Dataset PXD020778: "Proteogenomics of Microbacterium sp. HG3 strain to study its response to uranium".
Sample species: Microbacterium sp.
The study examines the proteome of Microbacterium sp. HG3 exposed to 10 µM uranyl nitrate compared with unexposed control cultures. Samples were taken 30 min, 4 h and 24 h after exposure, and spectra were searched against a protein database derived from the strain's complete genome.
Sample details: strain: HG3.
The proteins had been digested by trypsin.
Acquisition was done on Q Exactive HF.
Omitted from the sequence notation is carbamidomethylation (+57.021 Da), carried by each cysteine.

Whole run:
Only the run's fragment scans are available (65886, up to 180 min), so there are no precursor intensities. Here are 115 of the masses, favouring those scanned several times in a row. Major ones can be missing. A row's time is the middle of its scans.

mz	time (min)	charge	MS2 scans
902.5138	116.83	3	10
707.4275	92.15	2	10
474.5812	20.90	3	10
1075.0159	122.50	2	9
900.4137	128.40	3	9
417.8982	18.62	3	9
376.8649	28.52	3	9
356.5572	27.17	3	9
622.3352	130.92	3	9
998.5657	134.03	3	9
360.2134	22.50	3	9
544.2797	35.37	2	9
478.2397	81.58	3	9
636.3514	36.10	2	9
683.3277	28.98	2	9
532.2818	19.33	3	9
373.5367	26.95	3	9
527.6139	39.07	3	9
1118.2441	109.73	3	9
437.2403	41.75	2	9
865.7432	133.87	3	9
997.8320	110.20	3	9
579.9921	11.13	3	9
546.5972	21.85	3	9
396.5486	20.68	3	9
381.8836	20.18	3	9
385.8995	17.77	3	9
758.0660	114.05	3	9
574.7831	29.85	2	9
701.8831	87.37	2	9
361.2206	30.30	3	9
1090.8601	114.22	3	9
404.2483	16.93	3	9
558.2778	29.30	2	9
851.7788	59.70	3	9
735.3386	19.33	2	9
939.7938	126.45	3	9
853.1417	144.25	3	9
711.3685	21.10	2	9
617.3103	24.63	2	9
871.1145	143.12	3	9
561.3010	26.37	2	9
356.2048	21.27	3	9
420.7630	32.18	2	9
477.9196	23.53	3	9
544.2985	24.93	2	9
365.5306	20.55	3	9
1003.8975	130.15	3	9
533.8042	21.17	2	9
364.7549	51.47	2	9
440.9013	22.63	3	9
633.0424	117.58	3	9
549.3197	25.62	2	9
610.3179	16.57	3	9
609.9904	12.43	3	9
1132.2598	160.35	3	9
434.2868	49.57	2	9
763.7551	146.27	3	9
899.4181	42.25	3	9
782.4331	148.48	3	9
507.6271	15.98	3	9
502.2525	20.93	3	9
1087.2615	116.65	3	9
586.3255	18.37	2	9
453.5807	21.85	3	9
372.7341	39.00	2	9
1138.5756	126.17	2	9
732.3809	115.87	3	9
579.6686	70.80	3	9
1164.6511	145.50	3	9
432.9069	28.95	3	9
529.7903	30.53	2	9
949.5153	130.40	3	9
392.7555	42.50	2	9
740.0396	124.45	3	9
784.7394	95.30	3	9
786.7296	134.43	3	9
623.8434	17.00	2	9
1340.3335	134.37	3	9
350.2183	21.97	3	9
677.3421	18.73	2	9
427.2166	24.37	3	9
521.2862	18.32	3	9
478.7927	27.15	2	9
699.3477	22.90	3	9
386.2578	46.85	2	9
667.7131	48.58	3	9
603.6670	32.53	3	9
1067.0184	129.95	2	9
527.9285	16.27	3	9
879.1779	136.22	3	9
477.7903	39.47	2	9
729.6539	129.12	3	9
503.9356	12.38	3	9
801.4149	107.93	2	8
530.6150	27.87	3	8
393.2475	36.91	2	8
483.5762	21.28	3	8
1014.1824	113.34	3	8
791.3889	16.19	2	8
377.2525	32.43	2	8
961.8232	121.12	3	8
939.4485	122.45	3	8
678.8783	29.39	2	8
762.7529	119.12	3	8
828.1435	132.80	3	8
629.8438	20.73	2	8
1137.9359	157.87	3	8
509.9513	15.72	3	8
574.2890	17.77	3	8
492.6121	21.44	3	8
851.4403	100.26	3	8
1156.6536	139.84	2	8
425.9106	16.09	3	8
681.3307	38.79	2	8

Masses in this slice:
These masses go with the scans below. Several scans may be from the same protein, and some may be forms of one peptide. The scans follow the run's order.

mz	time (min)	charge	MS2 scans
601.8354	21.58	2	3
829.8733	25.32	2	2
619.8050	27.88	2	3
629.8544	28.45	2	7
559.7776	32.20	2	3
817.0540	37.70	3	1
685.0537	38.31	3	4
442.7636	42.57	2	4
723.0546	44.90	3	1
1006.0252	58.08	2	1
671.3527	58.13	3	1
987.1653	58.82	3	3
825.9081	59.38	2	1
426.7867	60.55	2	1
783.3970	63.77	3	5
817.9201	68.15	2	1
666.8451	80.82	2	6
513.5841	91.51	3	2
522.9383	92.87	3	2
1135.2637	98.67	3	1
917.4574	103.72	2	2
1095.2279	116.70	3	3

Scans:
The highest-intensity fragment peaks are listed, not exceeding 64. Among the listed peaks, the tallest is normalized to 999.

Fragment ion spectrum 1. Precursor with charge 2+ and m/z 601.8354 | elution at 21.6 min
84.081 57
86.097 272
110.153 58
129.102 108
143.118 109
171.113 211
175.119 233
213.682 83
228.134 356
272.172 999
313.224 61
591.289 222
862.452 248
Marked peaks:
86.097  L/I immonium
143.118  a2
171.113  b2
175.119  y1
228.134  b3
272.172  y2
591.289  int. PLQHD
862.452  y7
Leading candidate: VAGLPLQHDPR, secure
From: Histidine phosphatase family protein (MLI01_20630, A0A4Y4B5Z6, Microbacterium maritypicum)

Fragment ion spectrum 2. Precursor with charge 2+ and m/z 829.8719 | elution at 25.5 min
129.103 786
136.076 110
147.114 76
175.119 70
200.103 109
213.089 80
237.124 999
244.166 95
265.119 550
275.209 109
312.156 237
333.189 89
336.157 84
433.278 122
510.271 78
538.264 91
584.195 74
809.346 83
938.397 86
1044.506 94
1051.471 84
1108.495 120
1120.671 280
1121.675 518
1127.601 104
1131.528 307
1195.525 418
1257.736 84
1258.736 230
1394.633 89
Marked peaks:
136.076  Y immonium
175.119  y1
200.103  int. AQ
237.124  a2
265.119  b2
333.189  y3
336.157  b3
809.346  y7
938.397  y8
1051.471  y9
1108.495  y10
1131.528  y11-CH4SO
1195.525  y11
1394.633  y13
Leading candidate: TYAQSGLEEM(ox)AEGTR, secure
From: Ornithine carbamoyltransferase (argF, A0ACD4B9J5, Microbacterium maritypicum)
Another precursor seems to contribute: ETVAHGGTILFVGTKK (2+), giving y1 147.114, y2 275.209, y4 433.278, b5 538.264, y11 1120.671, y12 1257.736

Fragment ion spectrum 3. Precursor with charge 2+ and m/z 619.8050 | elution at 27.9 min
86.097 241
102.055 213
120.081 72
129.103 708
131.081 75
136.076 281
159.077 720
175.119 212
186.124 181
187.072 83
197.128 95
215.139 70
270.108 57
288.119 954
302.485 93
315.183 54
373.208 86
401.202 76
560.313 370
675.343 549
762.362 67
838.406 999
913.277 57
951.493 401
Marked peaks:
86.097  L/I immonium
102.055  E immonium
131.081  a2
136.076  Y immonium
159.077  b2
175.119  y1
187.072  int. GE
270.108  b3-H2O
288.119  b3
373.208  a4
401.202  b4
560.313  y5
675.343  y6
838.406  y7
951.493  y8
Leading candidate: TGEIYDSVQAR, secure

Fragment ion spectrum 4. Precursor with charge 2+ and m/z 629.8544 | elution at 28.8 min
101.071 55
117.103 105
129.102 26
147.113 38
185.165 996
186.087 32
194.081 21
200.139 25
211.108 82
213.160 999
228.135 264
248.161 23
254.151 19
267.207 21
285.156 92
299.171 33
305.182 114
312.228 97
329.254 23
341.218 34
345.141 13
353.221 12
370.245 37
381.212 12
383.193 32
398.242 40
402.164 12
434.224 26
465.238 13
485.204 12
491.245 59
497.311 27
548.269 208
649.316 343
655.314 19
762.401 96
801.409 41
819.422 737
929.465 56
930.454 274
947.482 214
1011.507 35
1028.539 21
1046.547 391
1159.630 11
Marked peaks:
101.071  Q immonium
129.102  y1-H2O
147.113  y1
185.165  a2
186.087  int. QG
200.139  int. VQ-CO
213.160  b2
228.135  int. VQ
248.161  y2
285.156  int. VQG
299.171  int. QGI
305.182  y3
312.228  b3
341.218  int. IVQ
345.141  int. TGGE
398.242  int. IVQG
434.224  y4
465.238  y10-H2O^2
491.245  y5
497.311  b5
548.269  y6
649.316  y7
762.401  y8
801.409  y9-H2O
819.422  y9
929.465  y10-H2O
930.454  y10-NH3
947.482  y10
1028.539  y11-H2O
1046.547  y11
1159.630  y12
Leading candidate: VIVQGITGGEGTK, secure
From: Succinate--CoA ligase [ADP-forming] subunit alpha (sucD, A0AAJ5VD31, Microbacterium maritypicum)

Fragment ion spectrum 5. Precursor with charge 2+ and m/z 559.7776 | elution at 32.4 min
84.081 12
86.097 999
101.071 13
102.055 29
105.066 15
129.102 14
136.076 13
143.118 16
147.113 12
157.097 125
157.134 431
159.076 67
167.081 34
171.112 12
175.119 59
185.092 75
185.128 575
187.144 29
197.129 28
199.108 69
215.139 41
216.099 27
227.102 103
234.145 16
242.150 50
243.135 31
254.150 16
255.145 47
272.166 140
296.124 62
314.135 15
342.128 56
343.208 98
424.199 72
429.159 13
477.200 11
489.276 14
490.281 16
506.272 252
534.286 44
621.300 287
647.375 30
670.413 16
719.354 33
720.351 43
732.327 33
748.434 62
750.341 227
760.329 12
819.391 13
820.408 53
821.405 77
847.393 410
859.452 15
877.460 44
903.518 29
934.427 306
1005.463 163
Marked peaks:
86.097  L/I immonium
102.055  E immonium
136.076  Y immonium
157.097  int. SP-CO
157.134  a2
159.076  int. AS
167.081  int. SP-H2O
175.119  y1
185.092  int. SP
185.128  b2
199.108  int. PE-CO
227.102  int. PE
254.150  b3-H2O
255.145  y2-NH3
296.124  int. SPE-H2O
314.135  int. SPE
342.128  int. PED
343.208  y3
424.199  y7^2
429.159  int. SPED
506.272  y4
621.300  y5
732.327  y6-H2O
750.341  y6
934.427  y8
1005.463  y9
Leading candidate: IASPEDYAPR, secure
From: Ornithine carbamoyltransferase (argF, A0ACD4B9J5, Microbacterium maritypicum)

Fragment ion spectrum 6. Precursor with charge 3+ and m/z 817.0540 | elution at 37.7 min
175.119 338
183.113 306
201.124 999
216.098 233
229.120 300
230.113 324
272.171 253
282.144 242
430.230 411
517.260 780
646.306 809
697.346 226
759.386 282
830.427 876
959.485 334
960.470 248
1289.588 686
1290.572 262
Marked peaks:
201.124  a2
216.098  int. TN
229.120  b2
230.113  int. TQ
282.144  b3-H2O
430.230  y4
517.260  y5
646.306  y6
697.346  b7-H2O
759.386  y7
830.427  y8
959.485  y9
1289.588  y12
Leading candidate: EVASTNITQSQSDQEALESGPEK via the M+1 peak, probable
From: DUF4407 domain-containing protein (MLI01_23220, A0A4Y4BBG5, Microbacterium maritypicum)

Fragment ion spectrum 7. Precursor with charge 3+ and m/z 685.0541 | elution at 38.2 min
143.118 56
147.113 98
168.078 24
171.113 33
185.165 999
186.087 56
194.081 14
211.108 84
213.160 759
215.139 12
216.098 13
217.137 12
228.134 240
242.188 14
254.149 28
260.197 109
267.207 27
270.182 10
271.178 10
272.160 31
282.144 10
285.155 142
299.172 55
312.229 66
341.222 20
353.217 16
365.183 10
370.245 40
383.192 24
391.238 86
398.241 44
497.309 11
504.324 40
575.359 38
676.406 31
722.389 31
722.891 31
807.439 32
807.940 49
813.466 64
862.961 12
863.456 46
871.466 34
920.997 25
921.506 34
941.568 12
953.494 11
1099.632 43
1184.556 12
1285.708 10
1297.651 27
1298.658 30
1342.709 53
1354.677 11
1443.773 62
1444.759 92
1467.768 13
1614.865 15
Relative to scan 4, this peptide measures about 794.45 Da heavier. Shared peaks include that scan's b2, b3, b5 and y1. Shifted by that mass: that scan's y3 to 1099.632 (y10 here), y5 to 1285.708 (y12 here), y6 to 1342.709 (y13 here), y7 to 1443.773 (y14 here).
Marked peaks:
143.118  int. GI-CO
147.113  y1
171.113  int. GI
185.165  a2
186.087  int. QG
213.160  b2
215.139  int. IT
216.098  int. TGG
228.134  int. VQ
242.188  y2-H2O
254.149  int. GIT-H2O
260.197  y2
272.160  int. GIT
285.155  int. VQG
299.172  int. QGI
312.229  b3
391.238  y3
398.241  int. IVQG
497.309  b5
504.324  y4
575.359  y5
676.406  y6
722.389  y14^2
722.891  y14^2 M+1
807.439  y16^2
807.940  y16^2 M+1
813.466  y7
862.961  y17-NH3^2
871.466  y17^2
920.997  y18^2
921.506  y18^2 M+1
941.568  y8
1099.632  y10
1285.708  y12
1342.709  y13
1443.773  y14
Leading candidate: VIVQGITGGEGTKHTALMLK, secure
From: Succinate--CoA ligase [ADP-forming] subunit alpha (sucD, A0AAJ5VD31, Microbacterium maritypicum)

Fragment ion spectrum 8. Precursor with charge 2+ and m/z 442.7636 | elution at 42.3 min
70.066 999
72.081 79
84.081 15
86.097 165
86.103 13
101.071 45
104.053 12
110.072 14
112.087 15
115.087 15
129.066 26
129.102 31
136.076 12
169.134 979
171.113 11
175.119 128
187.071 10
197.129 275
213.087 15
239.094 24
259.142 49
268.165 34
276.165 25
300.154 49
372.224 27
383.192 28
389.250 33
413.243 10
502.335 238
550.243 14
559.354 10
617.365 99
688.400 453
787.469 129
Marked peaks:
70.066  P immonium
72.081  V immonium
86.097  L/I immonium
112.087  R-NH3 immonium
169.134  a2
171.113  int. VA
175.119  y1
187.071  int. AD
197.129  b2
259.142  y2-NH3
268.165  b3
276.165  y2
300.154  int. ADL
372.224  y3-NH3
383.192  b4
389.250  y3
502.335  y4
617.365  y5
688.400  y6
787.469  y7
Leading candidate: PVADLLTR, secure
From: Small ribosomal subunit protein uS8 (rpsH, A0A4Y4B6G3, Microbacterium maritypicum)

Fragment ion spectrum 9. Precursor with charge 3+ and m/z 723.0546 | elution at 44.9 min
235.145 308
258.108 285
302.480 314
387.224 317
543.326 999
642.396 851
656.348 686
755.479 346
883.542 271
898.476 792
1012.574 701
Marked peaks:
258.108  int. EQ
387.224  y4
543.326  y5
642.396  y6
656.348  b6
755.479  y7
883.542  y8
898.476  b8
1012.574  y9
Leading candidate: RAQAQTLEEQEQLVRPTIG, probable
From: DUF4407 domain-containing protein (MLI01_23220, A0A4Y4BBG5, Microbacterium maritypicum)

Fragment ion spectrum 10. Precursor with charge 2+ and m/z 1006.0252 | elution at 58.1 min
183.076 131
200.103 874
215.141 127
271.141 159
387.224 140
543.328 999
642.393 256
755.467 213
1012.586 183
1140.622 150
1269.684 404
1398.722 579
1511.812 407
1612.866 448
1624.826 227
Compared with scan 9, the neutral mass is about 156.11 Da lighter. Recurring here: that scan's y4, y5, y6, y7 and y9.
Marked peaks:
183.076  b2-NH3
200.103  b2
215.141  int. TL
271.141  b3
387.224  y4
543.328  y5
642.393  y6
755.467  y7
1012.586  y9
1140.622  y10
1269.684  y11
1398.722  y12
1511.812  y13
1612.866  y14
1624.826  b14
Leading candidate: AQAQTLEEQEQLVRPTIG, secure
From: DUF4407 domain-containing protein (MLI01_23220, A0A4Y4BBG5, Microbacterium maritypicum)

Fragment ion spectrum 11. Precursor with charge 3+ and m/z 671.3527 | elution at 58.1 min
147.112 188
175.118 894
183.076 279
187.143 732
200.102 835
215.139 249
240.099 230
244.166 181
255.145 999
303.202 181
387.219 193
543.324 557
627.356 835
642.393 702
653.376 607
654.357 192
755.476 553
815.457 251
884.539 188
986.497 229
Marked peaks:
183.076  b2-NH3
200.102  b2
387.219  y4
543.324  y5
642.393  y6
755.476  y7
Leading candidate: AQAQTLEEQEELVRPTIG, uncertain; else AQAQTLEEQEQLVRPTIG via the M+1 peak, uncertain
The evidence is split between these peptides.
From: DUF4407 domain-containing protein (MLI01_23220, A0A4Y4BBG5, Microbacterium maritypicum) (or a close relative), if the peptide is right

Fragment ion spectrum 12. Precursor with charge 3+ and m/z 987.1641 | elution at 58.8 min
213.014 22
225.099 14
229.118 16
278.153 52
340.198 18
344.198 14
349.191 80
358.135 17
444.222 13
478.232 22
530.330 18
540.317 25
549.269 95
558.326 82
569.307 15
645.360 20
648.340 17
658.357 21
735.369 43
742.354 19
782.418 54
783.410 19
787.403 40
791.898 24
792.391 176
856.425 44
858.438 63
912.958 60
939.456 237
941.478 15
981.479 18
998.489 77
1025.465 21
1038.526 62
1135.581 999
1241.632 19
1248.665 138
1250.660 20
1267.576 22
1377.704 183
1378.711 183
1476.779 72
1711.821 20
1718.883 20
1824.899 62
Marked peaks:
225.099  int. SH
229.118  int. VE
278.153  y2
340.198  b4-H2O
344.198  int. PVF
349.191  y3
358.135  int. DGNA
478.232  y4
530.330  a6
540.317  b6-H2O
549.269  y5
558.326  b6
645.360  b7
648.340  y6
735.369  y7
742.354  b15^2
782.418  b8
791.898  b16^2
792.391  y8
856.425  b17^2
912.958  b18^2
939.456  y9
981.479  parent-NH3^3
998.489  b10
1038.526  y10
1135.581  y11
1248.665  y12
1377.704  y13
1378.711  y13 M+1
1476.779  y14
1711.821  b17
1718.883  y17
1824.899  b18
Leading candidate: KAGTTVSHTDKDGNAVELPVFGSVAEAMK, secure
From: Succinate--CoA ligase [ADP-forming] subunit alpha (sucD, A0AAJ5VD31, Microbacterium maritypicum)

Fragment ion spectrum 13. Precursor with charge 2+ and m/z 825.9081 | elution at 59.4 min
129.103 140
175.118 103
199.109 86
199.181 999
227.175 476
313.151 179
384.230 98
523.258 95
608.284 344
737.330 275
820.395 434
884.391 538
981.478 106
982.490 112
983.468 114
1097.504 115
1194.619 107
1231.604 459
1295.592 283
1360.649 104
Marked peaks:
175.118  y1
199.109  int. PT
199.181  a2
227.175  b2
313.151  int. PTN
608.284  y5
737.330  y6
820.395  y7-CH4SO
884.391  y7
983.468  y8
1097.504  y9
1231.604  y11-CH4SO
1295.592  y11
1360.649  y12-CH4SO
Leading candidate: LIEPTNVFEGTQM(ox)R, secure
From: Histidine phosphatase family protein (MLI01_20630, A0A4Y4B5Z6, Microbacterium maritypicum)

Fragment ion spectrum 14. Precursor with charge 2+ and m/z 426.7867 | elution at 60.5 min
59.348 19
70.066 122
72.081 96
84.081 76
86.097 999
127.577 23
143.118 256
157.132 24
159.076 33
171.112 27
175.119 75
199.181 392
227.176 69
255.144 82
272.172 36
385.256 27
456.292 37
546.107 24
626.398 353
Marked peaks:
70.066  P immonium
86.097  L/I immonium
143.118  int. IG-CO
171.112  int. IG
175.119  y1
199.181  a2
227.176  b2
255.144  y2-NH3
272.172  y2
385.256  y3
456.292  y4
626.398  y6
Leading candidate: LIGLAIPR, probable
From: DUF4407 domain-containing protein (MLI01_23220, A0A4Y4BBG5, Microbacterium maritypicum)

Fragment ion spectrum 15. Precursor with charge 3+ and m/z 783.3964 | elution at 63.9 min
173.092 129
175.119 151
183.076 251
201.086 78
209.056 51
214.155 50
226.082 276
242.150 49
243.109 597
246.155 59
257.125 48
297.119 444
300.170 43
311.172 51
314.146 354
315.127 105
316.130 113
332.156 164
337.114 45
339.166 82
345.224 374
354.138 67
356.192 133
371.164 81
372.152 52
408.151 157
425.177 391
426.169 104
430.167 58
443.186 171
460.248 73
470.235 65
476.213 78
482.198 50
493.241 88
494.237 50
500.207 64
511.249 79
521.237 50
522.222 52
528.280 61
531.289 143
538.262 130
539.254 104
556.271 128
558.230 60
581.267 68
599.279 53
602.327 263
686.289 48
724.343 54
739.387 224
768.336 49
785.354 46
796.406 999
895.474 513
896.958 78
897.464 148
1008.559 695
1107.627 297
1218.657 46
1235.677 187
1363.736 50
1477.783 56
Marked peaks:
173.092  a2
175.119  y1
183.076  b2-H2O
201.086  b2
214.155  int. QL-CO
242.150  int. QL
243.109  int. NQ
246.155  y2
257.125  int. QQ
297.119  b3-H2O
300.170  int. LW
314.146  int. ANQ
315.127  b3
316.130  int. WE
345.224  y3
354.138  int. ENQ-H2O
356.192  int. NQL
371.164  int. NQQ
372.152  int. ENQ
425.177  b4-H2O
443.186  b4
460.248  y4
470.235  int. NQQV
500.207  int. ENQQ
528.280  a5
531.289  y5
538.262  b5-H2O
556.271  b5
558.230  int. WENQ
602.327  y6
724.343  b6-H2O
739.387  y7
796.406  y8
895.474  y9
896.958  y16^2
897.464  y16^2 M+1
1008.559  y10
1107.627  y11
1218.657  y12-NH3
1235.677  y12
1363.736  y13
1477.783  y14
Leading candidate: EANQLWENQQVLVGHAADVAR, secure

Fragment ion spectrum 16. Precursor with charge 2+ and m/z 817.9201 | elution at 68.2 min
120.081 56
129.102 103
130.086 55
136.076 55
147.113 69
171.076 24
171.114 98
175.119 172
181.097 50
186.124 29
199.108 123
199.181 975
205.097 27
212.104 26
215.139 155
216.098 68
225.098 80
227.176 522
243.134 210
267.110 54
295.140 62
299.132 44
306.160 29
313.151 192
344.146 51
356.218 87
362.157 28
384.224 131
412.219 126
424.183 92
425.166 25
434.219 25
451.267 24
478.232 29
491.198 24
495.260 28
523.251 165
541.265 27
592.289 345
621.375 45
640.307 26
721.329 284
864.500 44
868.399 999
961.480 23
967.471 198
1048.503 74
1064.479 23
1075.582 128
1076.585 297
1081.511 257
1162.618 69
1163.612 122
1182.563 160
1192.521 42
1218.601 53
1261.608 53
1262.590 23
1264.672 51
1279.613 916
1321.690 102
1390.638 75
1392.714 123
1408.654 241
Relative to scan 13, the neutral mass is about 15.98 Da lighter. Recurring here: scan 13's b2 and y1. Moved by the same mass: that scan's y7 to 868.399, y8 to 967.471, y9 to 1081.511, y11 to 1279.613.
Marked peaks:
120.081  F immonium
171.114  int. PT-CO
175.119  y1
181.097  int. PT-H2O
199.108  int. PT
199.181  a2
215.139  int. IE-CO
216.098  int. TN
227.176  b2
243.134  int. IE
295.140  int. PTN-H2O
306.160  y2
313.151  int. PTN
356.218  b3
412.219  int. PTNV
434.219  y3
541.265  y9^2
592.289  y5
640.307  y11^2
721.329  y6
868.399  y7
967.471  y8
1064.479  y9-NH3
1081.511  y9
1182.563  y10
1261.608  y11-H2O
1262.590  y11-NH3
1279.613  y11
1390.638  y12-H2O
1408.654  y12
Leading candidate: LIEPTNVFEGTQMR, probable
From: Histidine phosphatase family protein (MLI01_20630, A0A4Y4B5Z6, Microbacterium maritypicum)

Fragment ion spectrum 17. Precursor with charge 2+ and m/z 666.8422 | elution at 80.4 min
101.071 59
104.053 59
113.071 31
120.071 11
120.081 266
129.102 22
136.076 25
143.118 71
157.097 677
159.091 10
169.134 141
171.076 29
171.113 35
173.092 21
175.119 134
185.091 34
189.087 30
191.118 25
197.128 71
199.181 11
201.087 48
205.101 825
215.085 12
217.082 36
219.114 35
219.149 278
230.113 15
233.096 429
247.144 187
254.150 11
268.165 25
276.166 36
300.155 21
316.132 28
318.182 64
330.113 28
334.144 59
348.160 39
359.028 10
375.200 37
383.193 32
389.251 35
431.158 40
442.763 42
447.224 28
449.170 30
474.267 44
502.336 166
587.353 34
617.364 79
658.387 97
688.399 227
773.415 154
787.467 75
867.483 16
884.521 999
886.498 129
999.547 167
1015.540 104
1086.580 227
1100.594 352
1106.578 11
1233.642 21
Compared with scan 8, the neutral mass is about 448.16 Da heavier. Shared peaks include scan 8's y1, y2, y3, y4, y5, y6 and y7.
Marked peaks:
104.053  M immonium
143.118  int. VA-CO
169.134  int. PV-CO
171.113  int. VA
175.119  y1
189.087  int. TD-CO
197.128  int. PV
205.101  a2
215.085  b2-H2O
217.082  int. TD
233.096  b2
268.165  int. PVA
276.166  y2
300.155  int. ADL
316.132  b3-H2O
334.144  b3
383.193  int. DPVA
389.251  y3
431.158  b4-H2O
442.763  y8^2
449.170  b4
502.336  y4
617.364  y5
688.399  y6
787.467  y7
884.521  y8
999.547  y9
1100.594  y10
Leading candidate: TMTDPVADLLTR, secure
From: Small ribosomal subunit protein uS8 (rpsH, A0A4Y4B6G3, Microbacterium maritypicum)
Another precursor seems to contribute: VFAEIDALVAER (2+), giving b2 247.144, b3 318.182, y3 375.200, b4 447.224, y4 474.267, y5 587.353, y6 658.387, y7 773.415, y8 886.498, y9 1015.540, y10 1086.580, y11 1233.642

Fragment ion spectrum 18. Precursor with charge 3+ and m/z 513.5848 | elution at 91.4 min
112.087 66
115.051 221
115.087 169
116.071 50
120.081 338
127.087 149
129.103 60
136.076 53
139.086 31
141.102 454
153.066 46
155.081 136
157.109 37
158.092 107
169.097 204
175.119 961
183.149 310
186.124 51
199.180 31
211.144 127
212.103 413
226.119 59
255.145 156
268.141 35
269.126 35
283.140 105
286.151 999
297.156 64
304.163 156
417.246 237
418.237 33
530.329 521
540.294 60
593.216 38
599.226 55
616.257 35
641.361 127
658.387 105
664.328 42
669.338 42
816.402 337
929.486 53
Marked peaks: none made
Leading candidate: unknown

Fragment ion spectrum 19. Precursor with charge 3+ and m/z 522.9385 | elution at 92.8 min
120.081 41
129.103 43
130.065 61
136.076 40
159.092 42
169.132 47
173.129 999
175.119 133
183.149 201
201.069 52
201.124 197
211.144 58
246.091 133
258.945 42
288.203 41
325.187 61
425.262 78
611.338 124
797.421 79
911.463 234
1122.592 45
Marked peaks:
159.092  W immonium
173.129  a2
175.119  y1
183.149  int. PL-CO
201.124  b2
211.144  int. PL
246.091  int. MN
288.203  y2
325.187  int. NPL
425.262  y3
611.338  y4
797.421  y5
911.463  y6
Leading candidate: SLMNPLNWWHLR, secure
From: Histidine phosphatase family protein (MLI01_20630, A0A4Y4B5Z6, Microbacterium maritypicum)

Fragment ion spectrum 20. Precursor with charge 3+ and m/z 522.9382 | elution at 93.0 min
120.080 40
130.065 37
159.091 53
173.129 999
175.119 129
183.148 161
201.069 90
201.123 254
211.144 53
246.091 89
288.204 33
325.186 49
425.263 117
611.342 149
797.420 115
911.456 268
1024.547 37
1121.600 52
Same precursor as scan 19 and at about the same time. The peaks in common include that scan's b2, y1, y2, y3, y4, y5 and y6.
Marked peaks:
159.091  W immonium
173.129  a2
175.119  y1
183.148  int. PL-CO
201.123  b2
211.144  int. PL
246.091  int. MN
288.204  y2
325.186  int. NPL
425.263  y3
611.342  y4
797.420  y5
911.456  y6
1024.547  y7
1121.600  y8
Leading candidate: SLMNPLNWWHLR, secure
From: Histidine phosphatase family protein (MLI01_20630, A0A4Y4B5Z6, Microbacterium maritypicum)

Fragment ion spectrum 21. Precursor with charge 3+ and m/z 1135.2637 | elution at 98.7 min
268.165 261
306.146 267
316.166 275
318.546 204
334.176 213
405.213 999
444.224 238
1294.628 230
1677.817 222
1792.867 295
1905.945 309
Marked peaks:
306.146  int. SFA
316.166  b3-H2O
334.176  b3
405.213  b4
444.224  y4-H2O
1792.867  y18
1905.945  y19
Leading candidate: VSFAVGIADLGGSPLIISTASSQLGGKETPSDTAR via the M+1 peak, uncertain
From: Ornithine carbamoyltransferase (argF, A0ACD4B9J5, Microbacterium maritypicum), if the peptide is right

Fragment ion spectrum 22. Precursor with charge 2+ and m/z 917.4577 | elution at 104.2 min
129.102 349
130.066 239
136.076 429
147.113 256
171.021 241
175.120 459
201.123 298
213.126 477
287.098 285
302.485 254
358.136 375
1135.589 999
Marked peaks:
129.102  y1-H2O
147.113  y1
287.098  b3
358.136  b4
1135.589  y11
Leading candidate: DGNAVELPVFGSVAEAMK, uncertain
From: Succinate--CoA ligase [ADP-forming] subunit alpha (sucD, A0AAJ5VD31, Microbacterium maritypicum), if the peptide is right

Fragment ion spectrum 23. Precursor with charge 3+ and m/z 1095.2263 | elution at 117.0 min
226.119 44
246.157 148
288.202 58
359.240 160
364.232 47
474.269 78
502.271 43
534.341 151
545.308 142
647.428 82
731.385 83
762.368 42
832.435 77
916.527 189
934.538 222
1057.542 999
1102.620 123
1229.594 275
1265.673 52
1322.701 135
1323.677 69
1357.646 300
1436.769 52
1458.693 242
Marked peaks:
226.119  int. PQ
246.157  y2
359.240  y3
364.232  int. ILH
474.269  y4
534.341  b5
545.308  y5
647.428  b6
731.385  y6
832.435  y7
916.527  b9-H2O
934.538  b9
1057.542  y9
1102.620  b11
1229.594  y11
1265.673  b12
1322.701  b13
1357.646  y13
1458.693  y14
Leading candidate: GILHLIESAPAYGIYNLTGAGDPQTWADIAR, secure

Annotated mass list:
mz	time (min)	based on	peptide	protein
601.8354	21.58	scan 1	VAGLPLQHDPR	Histidine phosphatase family protein (A0A4Y4B5Z6)
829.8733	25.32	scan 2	TYAQSGLEEM(ox)AEGTR	argF
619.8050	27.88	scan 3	TGEIYDSVQAR	-
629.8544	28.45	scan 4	VIVQGITGGEGTK	sucD
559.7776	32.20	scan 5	IASPEDYAPR	argF
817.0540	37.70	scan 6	EVASTNITQSQSDQEALESGPEK via the M+1 peak	DUF4407 domain-containing protein (A0A4Y4BBG5)
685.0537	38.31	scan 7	VIVQGITGGEGTKHTALMLK	sucD
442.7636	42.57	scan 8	PVADLLTR	rpsH
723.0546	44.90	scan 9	RAQAQTLEEQEQLVRPTIG	DUF4407 domain-containing protein (A0A4Y4BBG5)
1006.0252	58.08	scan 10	AQAQTLEEQEQLVRPTIG	DUF4407 domain-containing protein (A0A4Y4BBG5)
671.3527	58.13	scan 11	AQAQTLEEQEELVRPTIG (only a guess)	DUF4407 domain-containing protein (A0A4Y4BBG5) (or a close relative), if the peptide is right
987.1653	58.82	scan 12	KAGTTVSHTDKDGNAVELPVFGSVAEAMK	sucD
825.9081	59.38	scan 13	LIEPTNVFEGTQM(ox)R	Histidine phosphatase family protein (A0A4Y4B5Z6)
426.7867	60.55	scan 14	LIGLAIPR	DUF4407 domain-containing protein (A0A4Y4BBG5)
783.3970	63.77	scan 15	EANQLWENQQVLVGHAADVAR	-
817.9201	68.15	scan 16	LIEPTNVFEGTQMR	Histidine phosphatase family protein (A0A4Y4B5Z6)
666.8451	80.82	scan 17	TMTDPVADLLTR	rpsH
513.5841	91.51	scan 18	no label	-
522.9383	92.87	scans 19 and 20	SLMNPLNWWHLR	Histidine phosphatase family protein (A0A4Y4B5Z6)
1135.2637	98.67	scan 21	VSFAVGIADLGGSPLIISTASSQLGGKETPSDTAR via the M+1 peak (uncertain)	argF, if the peptide is right
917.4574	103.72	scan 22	DGNAVELPVFGSVAEAMK (uncertain)	sucD, if the peptide is right
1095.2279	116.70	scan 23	GILHLIESAPAYGIYNLTGAGDPQTWADIAR	-

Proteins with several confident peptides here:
- Scans 1, 13, 16, 19 and 20: 3 peptides of Histidine phosphatase family protein (MLI01_20630, A0A4Y4B5Z6, Microbacterium maritypicum). These scans cover residues 85-98, 100-111 and 161-171 of its 210 residues.
- Scans 2 and 5: 2 peptides of Ornithine carbamoyltransferase (argF, A0ACD4B9J5, Microbacterium maritypicum). These scans cover residues 102-116 and 178-187 of its 309 residues. Scan 21 may belong here too.
- Scans 4, 7 and 12: 3 peptides of Succinate--CoA ligase [ADP-forming] subunit alpha (sucD, A0AAJ5VD31, Microbacterium maritypicum). These scans cover residues 11-30 and 43-71 of its 300 residues. Scan 22 may belong here too.
- Scans 6, 9, 10 and 14: 4 peptides of DUF4407 domain-containing protein (MLI01_23220, A0A4Y4BBG5, Microbacterium maritypicum). These scans cover residues 180-187, 214-236 and 520-538 of its 538 residues. Scan 11 may belong here too.
- Scans 8 and 17: 2 peptides of Small ribosomal subunit protein uS8 (rpsH, A0A4Y4B6G3, Microbacterium maritypicum). These scans cover residues 2-13 of its 132 residues.